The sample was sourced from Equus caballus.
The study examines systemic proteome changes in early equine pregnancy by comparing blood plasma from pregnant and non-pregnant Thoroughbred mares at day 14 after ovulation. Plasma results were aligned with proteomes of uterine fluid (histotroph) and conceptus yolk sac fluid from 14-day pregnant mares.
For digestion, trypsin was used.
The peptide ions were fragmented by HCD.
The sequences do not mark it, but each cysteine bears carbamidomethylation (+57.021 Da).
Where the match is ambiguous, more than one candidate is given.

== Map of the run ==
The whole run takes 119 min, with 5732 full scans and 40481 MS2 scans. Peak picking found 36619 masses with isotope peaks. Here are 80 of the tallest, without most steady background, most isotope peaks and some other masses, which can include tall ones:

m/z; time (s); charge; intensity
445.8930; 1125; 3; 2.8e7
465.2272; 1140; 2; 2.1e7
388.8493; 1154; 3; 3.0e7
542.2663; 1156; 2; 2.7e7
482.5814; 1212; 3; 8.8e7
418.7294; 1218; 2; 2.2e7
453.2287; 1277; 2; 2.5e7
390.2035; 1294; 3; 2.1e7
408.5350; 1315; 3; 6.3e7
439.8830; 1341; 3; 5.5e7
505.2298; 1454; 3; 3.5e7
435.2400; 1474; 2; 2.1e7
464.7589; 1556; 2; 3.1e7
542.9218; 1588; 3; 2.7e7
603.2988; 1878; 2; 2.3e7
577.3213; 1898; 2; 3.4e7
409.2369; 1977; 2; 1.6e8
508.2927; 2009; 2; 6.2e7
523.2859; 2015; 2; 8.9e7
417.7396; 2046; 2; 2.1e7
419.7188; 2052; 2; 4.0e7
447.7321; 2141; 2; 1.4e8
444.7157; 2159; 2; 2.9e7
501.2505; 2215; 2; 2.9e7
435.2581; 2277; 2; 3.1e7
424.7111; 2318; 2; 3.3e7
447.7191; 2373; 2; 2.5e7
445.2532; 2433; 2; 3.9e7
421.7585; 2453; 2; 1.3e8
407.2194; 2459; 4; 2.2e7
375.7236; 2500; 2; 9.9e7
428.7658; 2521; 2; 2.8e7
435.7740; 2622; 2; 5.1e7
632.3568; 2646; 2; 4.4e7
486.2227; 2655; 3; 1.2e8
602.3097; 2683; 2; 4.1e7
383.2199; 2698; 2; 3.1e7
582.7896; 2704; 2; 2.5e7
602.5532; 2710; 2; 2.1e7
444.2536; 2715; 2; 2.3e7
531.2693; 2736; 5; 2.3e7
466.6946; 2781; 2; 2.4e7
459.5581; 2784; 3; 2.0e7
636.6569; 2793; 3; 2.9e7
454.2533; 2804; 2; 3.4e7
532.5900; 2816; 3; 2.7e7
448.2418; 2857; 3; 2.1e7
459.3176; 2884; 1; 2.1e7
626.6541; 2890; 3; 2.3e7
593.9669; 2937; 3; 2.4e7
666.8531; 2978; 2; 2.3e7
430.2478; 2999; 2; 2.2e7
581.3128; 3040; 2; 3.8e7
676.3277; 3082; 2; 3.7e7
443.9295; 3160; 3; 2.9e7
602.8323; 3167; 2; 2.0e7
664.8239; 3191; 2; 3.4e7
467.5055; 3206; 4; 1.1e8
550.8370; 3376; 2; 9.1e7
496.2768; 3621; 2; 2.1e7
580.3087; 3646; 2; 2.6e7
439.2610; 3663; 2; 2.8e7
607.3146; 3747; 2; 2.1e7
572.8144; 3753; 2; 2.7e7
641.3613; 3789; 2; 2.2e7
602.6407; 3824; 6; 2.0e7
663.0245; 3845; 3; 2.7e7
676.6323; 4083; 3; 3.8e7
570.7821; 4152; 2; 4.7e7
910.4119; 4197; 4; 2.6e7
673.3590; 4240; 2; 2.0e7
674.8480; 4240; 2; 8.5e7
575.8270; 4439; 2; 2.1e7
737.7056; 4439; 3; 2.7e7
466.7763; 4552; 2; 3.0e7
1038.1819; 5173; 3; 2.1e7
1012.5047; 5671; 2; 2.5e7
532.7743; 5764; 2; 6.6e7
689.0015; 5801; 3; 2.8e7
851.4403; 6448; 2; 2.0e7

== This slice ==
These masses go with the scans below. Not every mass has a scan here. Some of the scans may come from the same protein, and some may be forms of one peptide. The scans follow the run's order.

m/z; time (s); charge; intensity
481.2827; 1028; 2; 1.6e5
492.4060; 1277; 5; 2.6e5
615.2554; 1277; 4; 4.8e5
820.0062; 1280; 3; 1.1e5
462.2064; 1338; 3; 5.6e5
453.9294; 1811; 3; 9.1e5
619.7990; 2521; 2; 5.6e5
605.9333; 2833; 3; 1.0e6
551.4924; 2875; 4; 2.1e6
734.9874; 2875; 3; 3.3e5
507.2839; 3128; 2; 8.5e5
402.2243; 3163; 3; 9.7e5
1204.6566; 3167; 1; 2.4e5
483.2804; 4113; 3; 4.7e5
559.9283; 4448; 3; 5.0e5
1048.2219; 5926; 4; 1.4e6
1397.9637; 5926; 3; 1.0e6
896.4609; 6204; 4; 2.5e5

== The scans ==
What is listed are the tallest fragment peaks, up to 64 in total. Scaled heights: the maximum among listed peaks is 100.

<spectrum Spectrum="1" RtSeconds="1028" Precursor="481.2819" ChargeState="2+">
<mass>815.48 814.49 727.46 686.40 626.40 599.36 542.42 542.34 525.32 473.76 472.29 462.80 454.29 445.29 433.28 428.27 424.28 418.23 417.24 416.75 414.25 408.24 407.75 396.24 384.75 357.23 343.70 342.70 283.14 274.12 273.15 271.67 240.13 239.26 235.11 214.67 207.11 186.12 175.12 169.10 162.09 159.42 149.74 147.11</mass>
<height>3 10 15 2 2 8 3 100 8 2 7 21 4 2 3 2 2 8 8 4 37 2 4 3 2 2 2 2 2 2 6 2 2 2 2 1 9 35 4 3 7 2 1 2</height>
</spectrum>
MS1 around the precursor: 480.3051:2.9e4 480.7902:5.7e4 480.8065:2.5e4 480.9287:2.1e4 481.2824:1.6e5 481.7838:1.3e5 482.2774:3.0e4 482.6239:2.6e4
Peak assignments: y5 = 542.34 | internal-GK = 186.12 | y7 = 727.46 | y8 = 814.49 | a2 = 207.11 | y5-NH3 = 525.32 | internal-SGK = 273.15 | y8++ = 407.75 | internal-PA = 169.10 | b2 = 235.11 | y4 = 445.29 | y1 = 147.11 | y5++ = 271.67 | internal-PAA = 240.13 | b3-H2O = 274.12 | y3-NH3 = 357.23
Call: FSGKPAARK, 0.99
From: Non-POU domain-containing octamer-binding protein (NONO, F6UBF6)

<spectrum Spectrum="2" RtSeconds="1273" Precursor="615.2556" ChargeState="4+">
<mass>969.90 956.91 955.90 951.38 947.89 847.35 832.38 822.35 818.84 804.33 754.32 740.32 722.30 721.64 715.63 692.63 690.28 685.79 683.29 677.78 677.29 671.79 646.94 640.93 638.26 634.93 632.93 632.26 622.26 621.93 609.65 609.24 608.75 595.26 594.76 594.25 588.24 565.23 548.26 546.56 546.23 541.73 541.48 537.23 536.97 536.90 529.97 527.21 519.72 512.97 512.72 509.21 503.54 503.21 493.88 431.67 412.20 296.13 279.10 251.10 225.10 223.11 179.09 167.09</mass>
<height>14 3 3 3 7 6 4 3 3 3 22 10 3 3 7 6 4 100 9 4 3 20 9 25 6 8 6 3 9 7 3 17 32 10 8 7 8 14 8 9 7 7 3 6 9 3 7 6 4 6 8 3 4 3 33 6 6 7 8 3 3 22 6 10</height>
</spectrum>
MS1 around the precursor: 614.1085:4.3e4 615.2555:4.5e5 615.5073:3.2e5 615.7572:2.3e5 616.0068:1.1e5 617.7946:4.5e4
Peak assignments: b12++ = 685.79 | b10++ = 608.75 | b13++ = 754.32 | internal-SY-CO = 223.11 | b18++ = 969.90 | b15+++ = 565.23 | b14+++ isotope = 546.56 | b18+++ = 646.94 | y2-NH3 = 279.10 | b16+++ = 594.25 | b14+++ = 546.23 | y2 = 296.13 | b19+++ = 692.63 | b6++ = 431.67 | b15++ = 847.35 | b13+++ isotope = 503.54 | y13-NH3++ = 677.78 | b14++ = 818.84 | y8 = 822.35 | internal-HS = 225.10 | internal-SY = 251.10 | b13+++ = 503.21 | y9 = 951.38 | b20+++ = 721.64 | y8-H2O = 804.33
Call: CDNCRRPGAEPGHEGSTGHSYN, 0.90
From: Fibronectin (FN1, Q28377)

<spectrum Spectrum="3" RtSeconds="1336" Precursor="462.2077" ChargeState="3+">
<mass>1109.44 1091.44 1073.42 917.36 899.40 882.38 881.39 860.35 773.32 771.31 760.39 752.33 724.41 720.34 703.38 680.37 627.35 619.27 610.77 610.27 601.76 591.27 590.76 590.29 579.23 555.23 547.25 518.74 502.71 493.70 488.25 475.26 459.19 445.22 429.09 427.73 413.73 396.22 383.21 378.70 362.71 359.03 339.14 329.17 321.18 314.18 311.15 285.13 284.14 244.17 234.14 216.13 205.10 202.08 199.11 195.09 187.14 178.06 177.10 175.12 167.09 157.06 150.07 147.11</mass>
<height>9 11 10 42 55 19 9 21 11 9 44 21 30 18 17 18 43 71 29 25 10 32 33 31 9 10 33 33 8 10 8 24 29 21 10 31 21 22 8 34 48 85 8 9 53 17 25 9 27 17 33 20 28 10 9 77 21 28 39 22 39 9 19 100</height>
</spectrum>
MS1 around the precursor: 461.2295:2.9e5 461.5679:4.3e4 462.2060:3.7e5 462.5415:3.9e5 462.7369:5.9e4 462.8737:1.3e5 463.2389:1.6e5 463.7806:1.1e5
Peak assignments: y1 = 147.11 | y11++ = 619.27 | y7 = 899.40 | y3 = 321.18 | a2 = 177.10 | y10++ = 590.76 | y2 = 234.14 | y9++ = 547.25 | y8++ = 518.74 | y11-NH3++ = 610.77 | b2 = 205.10 | y11-H2O++ = 610.27 | y6 = 752.33 | y2-H2O = 216.13 | y7-NH3 = 882.38 | internal-GSG = 202.08 | y7-H2O = 881.39 | internal-FRCD = 579.23 | internal-GSGH = 339.14
Call: FGSGHFRCDSSK, 0.99
From: Fibronectin (FN1, Q28377)

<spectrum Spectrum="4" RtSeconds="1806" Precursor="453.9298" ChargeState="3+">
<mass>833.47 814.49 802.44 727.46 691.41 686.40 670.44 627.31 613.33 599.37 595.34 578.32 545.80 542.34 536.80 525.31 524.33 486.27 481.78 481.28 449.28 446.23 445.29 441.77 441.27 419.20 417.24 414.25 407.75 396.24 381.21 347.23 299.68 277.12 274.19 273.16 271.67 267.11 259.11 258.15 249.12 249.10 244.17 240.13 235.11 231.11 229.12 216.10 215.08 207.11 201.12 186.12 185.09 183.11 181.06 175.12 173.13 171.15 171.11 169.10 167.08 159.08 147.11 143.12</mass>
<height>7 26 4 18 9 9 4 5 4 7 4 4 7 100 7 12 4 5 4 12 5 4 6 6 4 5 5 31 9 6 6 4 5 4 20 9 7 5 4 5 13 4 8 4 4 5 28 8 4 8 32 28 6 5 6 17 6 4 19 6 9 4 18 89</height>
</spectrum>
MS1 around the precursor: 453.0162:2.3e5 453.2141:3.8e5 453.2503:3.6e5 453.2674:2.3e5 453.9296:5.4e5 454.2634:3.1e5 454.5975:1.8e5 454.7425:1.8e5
Against scan 1, the neutral mass is about 398.22 Da heavier. Recurring here: scan 1's y1, y4, y5, y5++, y7, y8 and y8++.
Peak assignments: y5 = 542.34 | a2 = 143.12 | internal-VE-CO = 201.12 | internal-VE = 229.12 | internal-GK = 186.12 | y8 = 814.49 | b2 = 171.11 | y1 = 147.11 | y7 = 727.46 | internal-EF-CO = 249.12 | y9++ = 481.28 | y5-NH3 = 525.31 | y8++ = 407.75 | internal-SGK = 273.16 | internal-FS-CO = 207.11 | y10-H2O++ = 536.80 | y5++ = 271.67 | y10++ = 545.80 | internal-PAAR = 396.24 | internal-PA = 169.10 | y4 = 445.29 | internal-FS = 235.11 | internal-EF = 277.12 | y6 = 670.44 | internal-PAA = 240.13 | y11++ = 595.34 | internal-EF-H2O = 259.11
Call: GIVEFSGKPAARK, 0.99
From: Non-POU domain-containing octamer-binding protein (NONO, F6UBF6)

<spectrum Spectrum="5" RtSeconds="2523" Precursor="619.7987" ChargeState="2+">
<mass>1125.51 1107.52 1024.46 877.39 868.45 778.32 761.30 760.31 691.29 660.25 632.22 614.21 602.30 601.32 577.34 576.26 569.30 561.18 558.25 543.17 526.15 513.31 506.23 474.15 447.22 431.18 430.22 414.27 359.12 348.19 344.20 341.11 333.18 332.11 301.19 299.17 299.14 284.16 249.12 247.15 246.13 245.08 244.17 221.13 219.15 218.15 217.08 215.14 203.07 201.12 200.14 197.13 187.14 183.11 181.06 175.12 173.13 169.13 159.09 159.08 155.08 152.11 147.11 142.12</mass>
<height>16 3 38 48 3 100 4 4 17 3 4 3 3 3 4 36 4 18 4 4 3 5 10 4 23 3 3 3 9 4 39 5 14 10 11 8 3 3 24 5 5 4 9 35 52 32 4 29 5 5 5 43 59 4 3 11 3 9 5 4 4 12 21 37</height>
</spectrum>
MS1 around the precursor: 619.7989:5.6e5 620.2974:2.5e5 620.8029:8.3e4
Peak assignments: y7 = 778.32 | a2 = 187.14 | internal-FV-CO = 219.15 | y8 = 877.39 | b2-H2O = 197.13 | b3-H2O = 344.20 | y9 = 1024.46 | y5 = 576.26 | internal-TF-CO = 221.13 | y2 = 218.15 | b2 = 215.14 | internal-TF = 249.12 | y4 = 447.22 | y1 = 147.11 | y6 = 691.29 | y10 = 1125.51 | y3 = 333.18 | internal-SDE = 332.11 | internal-DEN = 359.12 | internal-DEN-H2O = 341.11 | y2-H2O = 200.14 | y2-NH3 = 201.12 | internal-FV = 247.15 | internal-SD = 203.07 | y7-NH3 = 761.30 | y5-H2O = 558.25 | internal-DE-CO = 217.08 | y7-H2O = 760.31 | internal-DE = 245.08 | internal-DEND = 474.15 | internal-TFV = 348.19
Call: ITFVSDENDAK, 0.99
From: Spliceosome RNA helicase DDX39B (DDX39B, A0A5F5PW07)

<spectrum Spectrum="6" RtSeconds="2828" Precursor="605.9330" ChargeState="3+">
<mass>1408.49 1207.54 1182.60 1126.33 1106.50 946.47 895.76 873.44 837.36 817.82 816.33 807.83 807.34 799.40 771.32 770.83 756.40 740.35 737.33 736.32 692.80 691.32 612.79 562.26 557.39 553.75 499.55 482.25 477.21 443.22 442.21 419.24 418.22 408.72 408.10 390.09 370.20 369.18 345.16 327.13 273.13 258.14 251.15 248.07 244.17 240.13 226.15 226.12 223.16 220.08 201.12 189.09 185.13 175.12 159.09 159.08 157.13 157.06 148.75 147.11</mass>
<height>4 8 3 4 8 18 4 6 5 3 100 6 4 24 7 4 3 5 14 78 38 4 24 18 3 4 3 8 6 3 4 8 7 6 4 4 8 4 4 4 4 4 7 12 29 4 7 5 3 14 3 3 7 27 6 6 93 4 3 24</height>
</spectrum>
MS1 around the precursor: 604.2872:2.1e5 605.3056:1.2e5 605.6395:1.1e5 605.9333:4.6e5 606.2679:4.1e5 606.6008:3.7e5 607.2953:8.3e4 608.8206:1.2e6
Peak assignments: y13++ = 816.33 | a2 = 157.13 | y12++ = 736.32 | y11++ = 692.80 | y1 = 175.12 | y7-NH3 = 799.40 | y10++ = 612.79 | y8-NH3 = 946.47 | y9++ = 562.26 | internal-CS-CO = 220.08 | internal-CS = 248.07 | y10-NH3 = 1207.54 | y8++ = 482.25 | y9-NH3 = 1106.50 | b2 = 185.13 | y3 = 418.22 | immonium W = 159.09 | y13-NH3++ = 807.83 | y7++ = 408.72 | b3 = 345.16 | y9-NH3++ = 553.75
Call: AICSCTCFGGQRGWR, 0.99
From: Fibronectin (FN1, Q28377)

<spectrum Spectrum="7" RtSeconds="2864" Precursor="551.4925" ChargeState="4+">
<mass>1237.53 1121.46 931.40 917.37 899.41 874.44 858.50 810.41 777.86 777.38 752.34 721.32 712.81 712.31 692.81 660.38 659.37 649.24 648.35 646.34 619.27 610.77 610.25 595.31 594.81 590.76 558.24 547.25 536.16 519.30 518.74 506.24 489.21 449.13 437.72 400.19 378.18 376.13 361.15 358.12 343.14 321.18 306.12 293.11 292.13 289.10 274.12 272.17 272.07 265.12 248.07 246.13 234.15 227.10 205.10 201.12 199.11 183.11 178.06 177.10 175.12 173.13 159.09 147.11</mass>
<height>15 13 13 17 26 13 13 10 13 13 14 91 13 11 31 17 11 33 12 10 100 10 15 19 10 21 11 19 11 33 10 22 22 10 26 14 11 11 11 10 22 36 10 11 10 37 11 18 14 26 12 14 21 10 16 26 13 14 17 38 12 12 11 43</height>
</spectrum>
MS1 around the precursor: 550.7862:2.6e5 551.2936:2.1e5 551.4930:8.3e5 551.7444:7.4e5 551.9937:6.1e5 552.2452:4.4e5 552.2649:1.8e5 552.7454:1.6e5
Compared with scan 3, the neutral mass is about 818.34 Da heavier. Recurring here: that scan's y2, y3, y6, y7, y8++, y9++, y10++ and y11++.
Peak assignments: y11++ = 619.27 | y13++ = 721.32 | y1 = 147.11 | internal-GF-CO = 177.10 | internal-CQ = 289.10 | y3 = 321.18 | b5 = 649.24 | y12++ = 692.81 | y7 = 899.41 | b2 = 201.12 | b3-H2O = 343.14 | b4 = 489.21 | y10++ = 590.76 | y2 = 234.15 | y9++ = 547.25 | internal-GF = 205.10 | y11 = 1237.53 | internal-CL-CO = 246.13 | y6 = 752.34 | b2-H2O = 183.11 | y14++ = 777.86 | y13-NH3++ = 712.81 | internal-SC = 248.07 | a2 = 173.13 | b3 = 361.15 | internal-SCQC = 536.16 | internal-SCQ = 376.13 | y13-H2O++ = 712.31 | internal-CL = 274.12 | y8++ = 518.74 | internal-FGS = 292.13 | internal-CQC = 449.13 | internal-SCQ-H2O = 358.12 | y11-NH3++ = 610.77
Call: LSCQCLGFGSGHFRCDSSK, 0.99
From: Fibronectin (FN1, Q28377)

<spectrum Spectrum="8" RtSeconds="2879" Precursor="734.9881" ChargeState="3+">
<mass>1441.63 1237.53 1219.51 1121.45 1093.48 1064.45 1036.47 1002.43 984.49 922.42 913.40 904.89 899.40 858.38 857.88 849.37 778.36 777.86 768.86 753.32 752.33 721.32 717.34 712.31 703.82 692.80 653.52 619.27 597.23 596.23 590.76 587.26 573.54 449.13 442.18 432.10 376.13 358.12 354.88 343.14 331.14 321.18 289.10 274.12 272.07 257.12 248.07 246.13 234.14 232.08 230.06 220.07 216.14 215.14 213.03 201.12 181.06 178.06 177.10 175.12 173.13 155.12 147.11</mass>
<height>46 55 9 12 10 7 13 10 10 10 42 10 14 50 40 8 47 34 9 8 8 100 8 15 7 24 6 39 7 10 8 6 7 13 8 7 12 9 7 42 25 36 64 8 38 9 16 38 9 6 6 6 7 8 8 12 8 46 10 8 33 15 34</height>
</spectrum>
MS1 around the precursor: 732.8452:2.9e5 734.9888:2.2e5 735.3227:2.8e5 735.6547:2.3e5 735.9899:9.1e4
The same neutral mass as scan 7, at another charge and at about the same time. Recurring here: scan 7's y6, y7, y10++, y11, y11++, y12++, y13++ and y14++.
Peak assignments: y13++ = 721.32 | internal-CQ = 289.10 | y11 = 1237.53 | y15++ isotope = 858.38 | y14++ isotope = 778.36 | y13 = 1441.63 | y16-NH3++ = 913.40 | b3-H2O = 343.14 | y15++ = 857.88 | y11++ = 619.27 | internal-CL-CO = 246.13 | y3 = 321.18 | y1 = 147.11 | y14++ = 777.86 | a2 = 173.13 | internal-CLG = 331.14 | y12++ = 692.80 | internal-SC = 248.07 | y13-H2O++ = 712.31 | y7 = 899.40 | internal-CQC = 449.13 | y8 = 1036.47 | b2 = 201.12 | internal-SCQ = 376.13 | y5 = 596.23 | y9 = 1093.48 | y2 = 234.14 | y14-H2O++ = 768.86 | internal-SCQ-H2O = 358.12 | y6 = 752.33 | internal-CL = 274.12 | y15-NH3++ = 849.37 | y10++ = 590.76 | y2-H2O = 216.14 | internal-SC-H2O = 230.06 | internal-SC-CO = 220.07
Call: LSCQCLGFGSGHFRCDSSK, 0.99
From: Fibronectin (FN1, Q28377)

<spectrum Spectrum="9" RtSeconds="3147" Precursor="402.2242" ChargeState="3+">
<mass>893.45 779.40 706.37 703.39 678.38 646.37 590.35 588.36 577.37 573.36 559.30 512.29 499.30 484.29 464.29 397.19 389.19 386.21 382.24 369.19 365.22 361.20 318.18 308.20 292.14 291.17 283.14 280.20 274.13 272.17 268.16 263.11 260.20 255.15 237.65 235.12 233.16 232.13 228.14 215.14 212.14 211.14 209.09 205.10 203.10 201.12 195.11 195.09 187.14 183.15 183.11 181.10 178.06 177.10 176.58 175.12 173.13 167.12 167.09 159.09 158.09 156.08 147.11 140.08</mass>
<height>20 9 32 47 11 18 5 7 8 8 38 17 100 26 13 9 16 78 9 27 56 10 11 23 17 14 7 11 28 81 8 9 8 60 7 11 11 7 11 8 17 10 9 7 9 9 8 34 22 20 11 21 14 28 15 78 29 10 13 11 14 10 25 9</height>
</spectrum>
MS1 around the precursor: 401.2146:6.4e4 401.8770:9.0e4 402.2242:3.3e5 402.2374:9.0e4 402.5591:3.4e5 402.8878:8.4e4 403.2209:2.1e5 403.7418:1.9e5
Peak assignments: y4 = 499.30 | y2 = 272.17 | y1 = 175.12 | y3 = 386.21 | y2-NH3 = 255.15 | internal-PPLG = 365.22 | y6 = 703.39 | b6 = 559.30 | b2 = 195.09 | b7 = 706.37 | internal-GF-CO = 177.10 | b3-H2O = 274.13 | y3-NH3 = 369.19 | internal-PPL = 308.20 | internal-PL-CO = 183.15 | y5 = 646.37 | internal-PPLGF = 512.29 | b3 = 292.14 | b4 = 389.19 | y1-NH3 = 158.09 | a2 = 167.09 | a7 = 678.38 | internal-LN = 228.14 | internal-LGF = 318.18 | internal-HP = 235.12 | internal-PP-CO = 167.12 | a4 = 361.20 | internal-PL = 211.14 | internal-PLG = 268.16 | internal-PP = 195.11 | internal-GF = 205.10
Call: GHPPLGFLNPR, 0.99
From: Tripeptidyl-peptidase 1 (TPP1, F6TJX5)

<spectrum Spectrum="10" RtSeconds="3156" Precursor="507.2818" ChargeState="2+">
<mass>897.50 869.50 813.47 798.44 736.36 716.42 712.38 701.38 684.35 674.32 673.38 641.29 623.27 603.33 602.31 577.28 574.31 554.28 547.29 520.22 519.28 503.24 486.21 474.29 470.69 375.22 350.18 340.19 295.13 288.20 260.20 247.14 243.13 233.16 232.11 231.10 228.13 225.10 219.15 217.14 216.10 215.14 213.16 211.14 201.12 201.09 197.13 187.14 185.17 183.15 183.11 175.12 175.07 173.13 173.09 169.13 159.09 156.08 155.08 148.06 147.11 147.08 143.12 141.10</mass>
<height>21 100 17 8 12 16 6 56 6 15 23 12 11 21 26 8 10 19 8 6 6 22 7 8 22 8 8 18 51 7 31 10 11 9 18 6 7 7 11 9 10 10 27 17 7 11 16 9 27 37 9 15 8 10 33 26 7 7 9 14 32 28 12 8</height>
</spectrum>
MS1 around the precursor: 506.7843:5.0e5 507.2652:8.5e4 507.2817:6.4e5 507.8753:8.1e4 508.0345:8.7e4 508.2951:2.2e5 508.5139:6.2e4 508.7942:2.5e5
Peak assignments: a2 = 173.09 | y1 = 147.11 | y2 = 260.20 | y7 = 813.47 | y6 = 716.42 | b7-H2O = 736.36 | b2 = 201.09 | y4 = 474.29 | y3 = 375.22
Call: AEPLEVDLK, 0.99
From: NAD(P) transhydrogenase, mitochondrial (NNT, A0A3Q2HMT7)

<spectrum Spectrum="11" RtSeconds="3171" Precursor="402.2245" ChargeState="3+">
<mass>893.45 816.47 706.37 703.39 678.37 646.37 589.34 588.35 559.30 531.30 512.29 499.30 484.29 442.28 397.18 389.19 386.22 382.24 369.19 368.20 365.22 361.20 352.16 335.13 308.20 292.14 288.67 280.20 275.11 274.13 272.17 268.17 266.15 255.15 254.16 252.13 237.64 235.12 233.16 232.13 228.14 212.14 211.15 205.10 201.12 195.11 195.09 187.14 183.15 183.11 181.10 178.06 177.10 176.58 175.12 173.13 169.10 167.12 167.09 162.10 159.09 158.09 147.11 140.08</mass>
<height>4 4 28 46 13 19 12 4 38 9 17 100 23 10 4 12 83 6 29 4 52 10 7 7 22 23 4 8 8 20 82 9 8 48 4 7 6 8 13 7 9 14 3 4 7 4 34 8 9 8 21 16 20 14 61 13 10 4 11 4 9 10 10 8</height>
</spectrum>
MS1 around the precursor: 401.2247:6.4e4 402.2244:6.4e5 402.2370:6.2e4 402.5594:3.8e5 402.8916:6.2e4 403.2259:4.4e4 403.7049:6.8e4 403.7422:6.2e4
The same precursor as scan 9 and at about the same time. Shared peaks include that scan's b6, b7, y1, y2, y3, y4, y5 and y6.
Peak assignments: y4 = 499.30 | y3 = 386.22 | y2 = 272.17 | y1 = 175.12 | internal-PPLG = 365.22 | y2-NH3 = 255.15 | y6 = 703.39 | b6 = 559.30 | b2 = 195.09 | y3-NH3 = 369.19 | b7 = 706.37 | b3 = 292.14 | internal-PPL = 308.20 | b3-H2O = 274.13 | internal-GF-CO = 177.10 | y5 = 646.37 | internal-PPLGF = 512.29 | b4 = 389.19 | a2 = 167.09 | y1-NH3 = 158.09 | a4 = 361.20 | a6 = 531.30 | internal-LN = 228.14 | internal-PLG = 268.17 | internal-PL-CO = 183.15 | internal-HP = 235.12 | y3-H2O = 368.20 | internal-PP-CO = 167.12 | y2-H2O = 254.16 | y7 = 816.47 | internal-PP = 195.11 | internal-GF = 205.10 | internal-PL = 211.15
Call: GHPPLGFLNPR, 0.99
From: Tripeptidyl-peptidase 1 (TPP1, F6TJX5)

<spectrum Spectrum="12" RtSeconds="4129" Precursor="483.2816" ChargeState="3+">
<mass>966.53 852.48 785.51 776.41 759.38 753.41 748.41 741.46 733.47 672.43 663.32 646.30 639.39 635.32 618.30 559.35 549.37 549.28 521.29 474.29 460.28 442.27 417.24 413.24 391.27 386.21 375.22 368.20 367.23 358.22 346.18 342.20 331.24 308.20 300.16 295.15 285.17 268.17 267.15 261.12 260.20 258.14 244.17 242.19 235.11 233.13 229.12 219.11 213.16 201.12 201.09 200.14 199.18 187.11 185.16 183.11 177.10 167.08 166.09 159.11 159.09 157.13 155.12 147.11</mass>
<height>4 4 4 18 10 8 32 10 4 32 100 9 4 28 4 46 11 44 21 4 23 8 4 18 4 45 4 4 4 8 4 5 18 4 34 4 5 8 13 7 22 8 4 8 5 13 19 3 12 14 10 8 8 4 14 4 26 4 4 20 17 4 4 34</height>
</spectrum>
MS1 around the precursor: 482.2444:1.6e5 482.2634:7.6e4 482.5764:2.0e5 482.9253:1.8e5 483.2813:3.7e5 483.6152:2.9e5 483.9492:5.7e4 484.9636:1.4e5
Peak assignments: b6 = 663.32 | y5 = 559.35 | b4 = 386.21 | b5 = 549.28 | y1 = 147.11 | internal-VEA = 300.16 | a7 = 748.41 | y6 = 672.43 | a6 = 635.32 | y4 = 460.28 | y2 = 260.20 | a5 = 521.29 | internal-VE = 229.12 | internal-IVEA = 413.24 | y3 = 331.24 | b7 = 776.41 | internal-VE-CO = 201.12 | internal-IV-CO = 185.16 | internal-IV = 213.16 | internal-EA = 201.09 | b7-NH3 = 759.38 | b6-NH3 = 646.30 | y4-H2O = 442.27 | y2-H2O = 242.19 | a4 = 358.22 | b3 = 285.17 | b4-H2O = 368.20 | y7 = 785.51
Call: RGATYNIIVEALK, 0.99
From: Fibronectin (FN1, Q28377)

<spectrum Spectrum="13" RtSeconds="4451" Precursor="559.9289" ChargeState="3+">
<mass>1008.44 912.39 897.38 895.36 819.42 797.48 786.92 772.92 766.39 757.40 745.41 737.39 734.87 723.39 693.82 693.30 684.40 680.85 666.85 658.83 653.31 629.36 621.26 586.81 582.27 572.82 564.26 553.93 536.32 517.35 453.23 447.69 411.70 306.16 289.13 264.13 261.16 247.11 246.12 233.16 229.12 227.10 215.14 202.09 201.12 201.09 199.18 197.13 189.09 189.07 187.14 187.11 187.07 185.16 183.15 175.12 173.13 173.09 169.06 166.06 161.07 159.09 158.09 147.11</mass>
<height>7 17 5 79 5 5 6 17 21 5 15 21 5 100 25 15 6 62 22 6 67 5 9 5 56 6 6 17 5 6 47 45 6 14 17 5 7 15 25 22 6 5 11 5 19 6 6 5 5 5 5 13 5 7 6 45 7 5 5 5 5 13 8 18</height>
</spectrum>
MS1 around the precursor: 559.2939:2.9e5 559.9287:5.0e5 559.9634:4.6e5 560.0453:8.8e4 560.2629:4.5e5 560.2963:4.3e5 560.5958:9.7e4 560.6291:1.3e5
Peak assignments: b7-NH3 = 895.36 | y5 = 653.31 | y4 = 582.27 | y3 = 453.23 | y1 = 175.12 | b7-H2O++ = 447.69 | y11++ = 693.82 | y6 = 766.39 | internal-DL-CO = 201.12 | y2-NH3 = 289.13 | b7 = 912.39 | prec-H2O+++ = 553.93 | b5-NH3 = 693.30 | y2 = 306.16 | y1-NH3 = 158.09 | b8-NH3 = 1008.44 | internal-AE = 201.09 | y4-H2O = 564.26 | internal-DL = 229.12 | a2 = 264.13 | internal-AE-CO = 173.09
Call: QYFRDSDLAEFMR, 0.99
From: Tripeptidyl-peptidase 1 (TPP1, F6TJX5)

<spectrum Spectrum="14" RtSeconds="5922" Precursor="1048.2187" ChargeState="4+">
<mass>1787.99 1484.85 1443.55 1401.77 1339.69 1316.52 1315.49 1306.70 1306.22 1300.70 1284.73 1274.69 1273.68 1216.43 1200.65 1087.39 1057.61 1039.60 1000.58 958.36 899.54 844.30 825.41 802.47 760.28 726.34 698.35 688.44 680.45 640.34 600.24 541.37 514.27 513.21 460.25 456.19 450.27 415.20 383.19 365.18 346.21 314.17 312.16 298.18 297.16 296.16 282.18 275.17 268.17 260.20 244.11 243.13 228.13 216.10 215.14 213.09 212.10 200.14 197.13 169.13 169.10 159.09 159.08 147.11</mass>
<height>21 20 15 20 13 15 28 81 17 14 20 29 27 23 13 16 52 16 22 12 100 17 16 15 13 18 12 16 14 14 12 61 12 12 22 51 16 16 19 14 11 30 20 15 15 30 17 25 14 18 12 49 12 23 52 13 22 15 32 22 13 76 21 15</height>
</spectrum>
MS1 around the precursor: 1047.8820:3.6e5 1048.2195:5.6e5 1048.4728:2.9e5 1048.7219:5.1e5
Peak assignments: y8 = 899.54 | immonium W = 159.09 | y5 = 541.37 | y10 = 1057.61 | internal-PGWD = 456.19 | b11 = 1315.49 | b10 = 1216.43 | y9 = 1000.58 | internal-GPG = 212.10 | y13 = 1401.77 | internal-DPV = 312.16 | y2 = 260.20 | b7 = 844.30 | internal-PAL = 282.18 | y8++ = 450.27 | b9 = 1087.39 | y6 = 688.44 | y10-H2O = 1039.60 | b12 = 1443.55 | y1 = 147.11 | internal-PVT = 298.18 | y7 = 802.47 | y12 = 1300.70 | internal-PNFPAL = 640.34 | b8 = 958.36
Call: GCHESCLNEEVQGQGFCSGPGWDPVTGWGTPNFPALLK selected as M+1, 0.45 or GCHESCLNEEVQGQ[+0.9840]GFCSGPGWDPVTGWGTPNFPALLK, 0.35 or GCHESCLNEEVQ[+0.9840]GQGFCSGPGWDPVTGWGTPNFPALLK, 0.05
A deamidated peptide is hard to tell from a heavier isotope of the unmodified one.
From: Tripeptidyl-peptidase 1 (TPP1, F6TJX5)

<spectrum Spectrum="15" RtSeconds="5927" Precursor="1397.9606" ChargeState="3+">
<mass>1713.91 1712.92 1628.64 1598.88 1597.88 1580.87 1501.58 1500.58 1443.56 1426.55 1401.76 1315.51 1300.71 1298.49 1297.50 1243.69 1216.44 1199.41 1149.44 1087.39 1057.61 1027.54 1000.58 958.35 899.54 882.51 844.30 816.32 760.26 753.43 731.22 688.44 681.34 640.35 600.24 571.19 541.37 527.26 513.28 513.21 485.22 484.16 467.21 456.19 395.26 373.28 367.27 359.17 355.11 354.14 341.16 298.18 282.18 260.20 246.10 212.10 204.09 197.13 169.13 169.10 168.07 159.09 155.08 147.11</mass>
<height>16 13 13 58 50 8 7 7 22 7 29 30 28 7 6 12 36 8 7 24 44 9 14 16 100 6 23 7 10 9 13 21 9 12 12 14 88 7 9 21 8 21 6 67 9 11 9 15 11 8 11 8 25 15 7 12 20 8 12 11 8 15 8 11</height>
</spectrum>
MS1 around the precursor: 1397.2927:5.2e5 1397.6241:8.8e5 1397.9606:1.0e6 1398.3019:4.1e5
Peak assignments: y8 = 899.54 | y5 = 541.37 | internal-PGWD = 456.19 | y15 isotope = 1598.88 | y15 = 1597.88 | y10 = 1057.61 | b10 = 1216.44 | b11 = 1315.51 | y13 = 1401.76 | y12 = 1300.71 | internal-PAL = 282.18 | b9 = 1087.39 | b7 = 844.30 | b12 = 1443.56 | y6 = 688.44 | b4 = 484.16 | y16 isotope = 1713.91 | b8 = 958.35 | y2 = 260.20 | immonium W = 159.09 | internal-PNF = 359.17 | y9 = 1000.58 | b5 = 571.19 | b14 = 1628.64 | b6 = 731.22 | y16 = 1712.92 | internal-PN = 212.10 | internal-PV-CO = 169.13 | y11 = 1243.69 | internal-PNFPAL = 640.35 | y3 = 373.28 | internal-PA = 169.10 | y1 = 147.11 | internal-PGW = 341.16 | b3 = 355.11 | internal-PALL = 395.26 | b10-NH3 = 1199.41 | internal-PV = 197.13 | internal-PVT = 298.18 | internal-HES = 354.14 | internal-GP = 155.08 | internal-PNFPA = 527.26 | b11-NH3 = 1298.49 | a7 = 816.32 | b13 isotope = 1501.58 | b12-NH3 = 1426.55 | b13 = 1500.58 | y8-NH3 = 882.51 | b11-H2O = 1297.50
Call: GCHESCLNEEVQGQGFCSGPGWDPVTGWGTPNFPALLK selected as M+3, 0.99
From: Tripeptidyl-peptidase 1 (TPP1, F6TJX5)

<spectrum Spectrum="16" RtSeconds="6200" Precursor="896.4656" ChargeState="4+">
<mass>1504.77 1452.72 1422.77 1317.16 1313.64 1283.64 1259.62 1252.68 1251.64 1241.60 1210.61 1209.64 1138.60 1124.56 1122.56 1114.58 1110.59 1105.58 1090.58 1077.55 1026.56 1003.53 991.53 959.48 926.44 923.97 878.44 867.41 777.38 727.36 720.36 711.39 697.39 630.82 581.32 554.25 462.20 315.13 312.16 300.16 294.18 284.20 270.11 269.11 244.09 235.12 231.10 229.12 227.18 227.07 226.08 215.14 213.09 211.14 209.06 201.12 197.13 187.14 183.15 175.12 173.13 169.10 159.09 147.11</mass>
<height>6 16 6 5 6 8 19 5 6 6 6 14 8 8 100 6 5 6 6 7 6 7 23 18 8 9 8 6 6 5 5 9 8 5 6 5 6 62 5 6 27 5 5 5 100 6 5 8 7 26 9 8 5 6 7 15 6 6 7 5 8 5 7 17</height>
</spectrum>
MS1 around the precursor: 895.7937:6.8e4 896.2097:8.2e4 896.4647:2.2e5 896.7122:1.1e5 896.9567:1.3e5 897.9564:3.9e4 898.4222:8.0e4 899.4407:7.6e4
Peak assignments: b2 = 244.09 | y10 = 1122.56 | b3 = 315.13 | y2 = 294.18 | b2-NH3 = 227.07 | y11 = 1259.62 | y17++ = 959.48 | y1 = 147.11 | b14 = 1452.72 | internal-IS = 201.12 | b2-H2O = 226.08 | y16++ = 923.97 | internal-DL = 229.12 | internal-LT = 215.14 | y8 = 926.44 | internal-IS-CO = 173.13 | y3++ = 197.13 | y11-H2O = 1241.60 | b4 = 462.20 | y15++ = 867.41 | internal-LT-CO = 187.14 | internal-PH = 235.12 | y23++ = 1251.64 | internal-ADL = 300.16 | internal-TE = 231.10 | internal-TE-H2O = 213.09 | internal-MH = 269.11 | internal-LVA = 284.20
Call: DQAFLTGPHISVADLVAITELMHPVSTGCQVFK selected as M+1, 0.90
From: glutathione transferase (A0A5F5PNV1)

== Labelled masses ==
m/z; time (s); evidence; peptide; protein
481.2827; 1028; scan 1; FSGKPAARK; NONO
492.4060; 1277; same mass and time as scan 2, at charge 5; CDNCRRPGAEPGHEGSTGHSYN; FN1
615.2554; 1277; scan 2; CDNCRRPGAEPGHEGSTGHSYN; FN1
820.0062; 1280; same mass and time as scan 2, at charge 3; CDNCRRPGAEPGHEGSTGHSYN; FN1
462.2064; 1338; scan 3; FGSGHFRCDSSK; FN1
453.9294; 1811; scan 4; GIVEFSGKPAARK; NONO
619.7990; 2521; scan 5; ITFVSDENDAK; DDX39B
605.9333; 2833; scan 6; AICSCTCFGGQRGWR; FN1
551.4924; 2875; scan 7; LSCQCLGFGSGHFRCDSSK; FN1
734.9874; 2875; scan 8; LSCQCLGFGSGHFRCDSSK; FN1
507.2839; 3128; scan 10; AEPLEVDLK; NNT
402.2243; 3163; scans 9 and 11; GHPPLGFLNPR; TPP1
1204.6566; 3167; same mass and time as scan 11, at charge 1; GHPPLGFLNPR; TPP1
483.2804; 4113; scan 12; RGATYNIIVEALK; FN1
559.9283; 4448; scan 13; QYFRDSDLAEFMR; TPP1
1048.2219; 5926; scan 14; GCHESCLNEEVQGQGFCSGPGWDPVTGWGTPNFPALLK selected as M+1 (uncertain); TPP1
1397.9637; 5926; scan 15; GCHESCLNEEVQGQGFCSGPGWDPVTGWGTPNFPALLK selected as M+3; TPP1
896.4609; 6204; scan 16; DQAFLTGPHISVADLVAITELMHPVSTGCQVFK selected as M+1; glutathione transferase (A0A5F5PNV1)

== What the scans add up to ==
- Scans 1 and 4: 2 peptides of Non-POU domain-containing octamer-binding protein (NONO, F6UBF6). These scans cover residues 190-202 of its 499 residues.
- Scans 2, 3, 6, 7, 8 and 12: 5 peptides of Fibronectin (FN1, Q28377). These scans cover residues 2255-2267, 2322-2340 and 2406-2442 of its 2477 residues.
- Scans 9, 11, 13, 14 and 15: 3 peptides of Tripeptidyl-peptidase 1 (TPP1, F6TJX5). These scans cover residues 254-266, 521-531 and 546-583 of its 588 residues.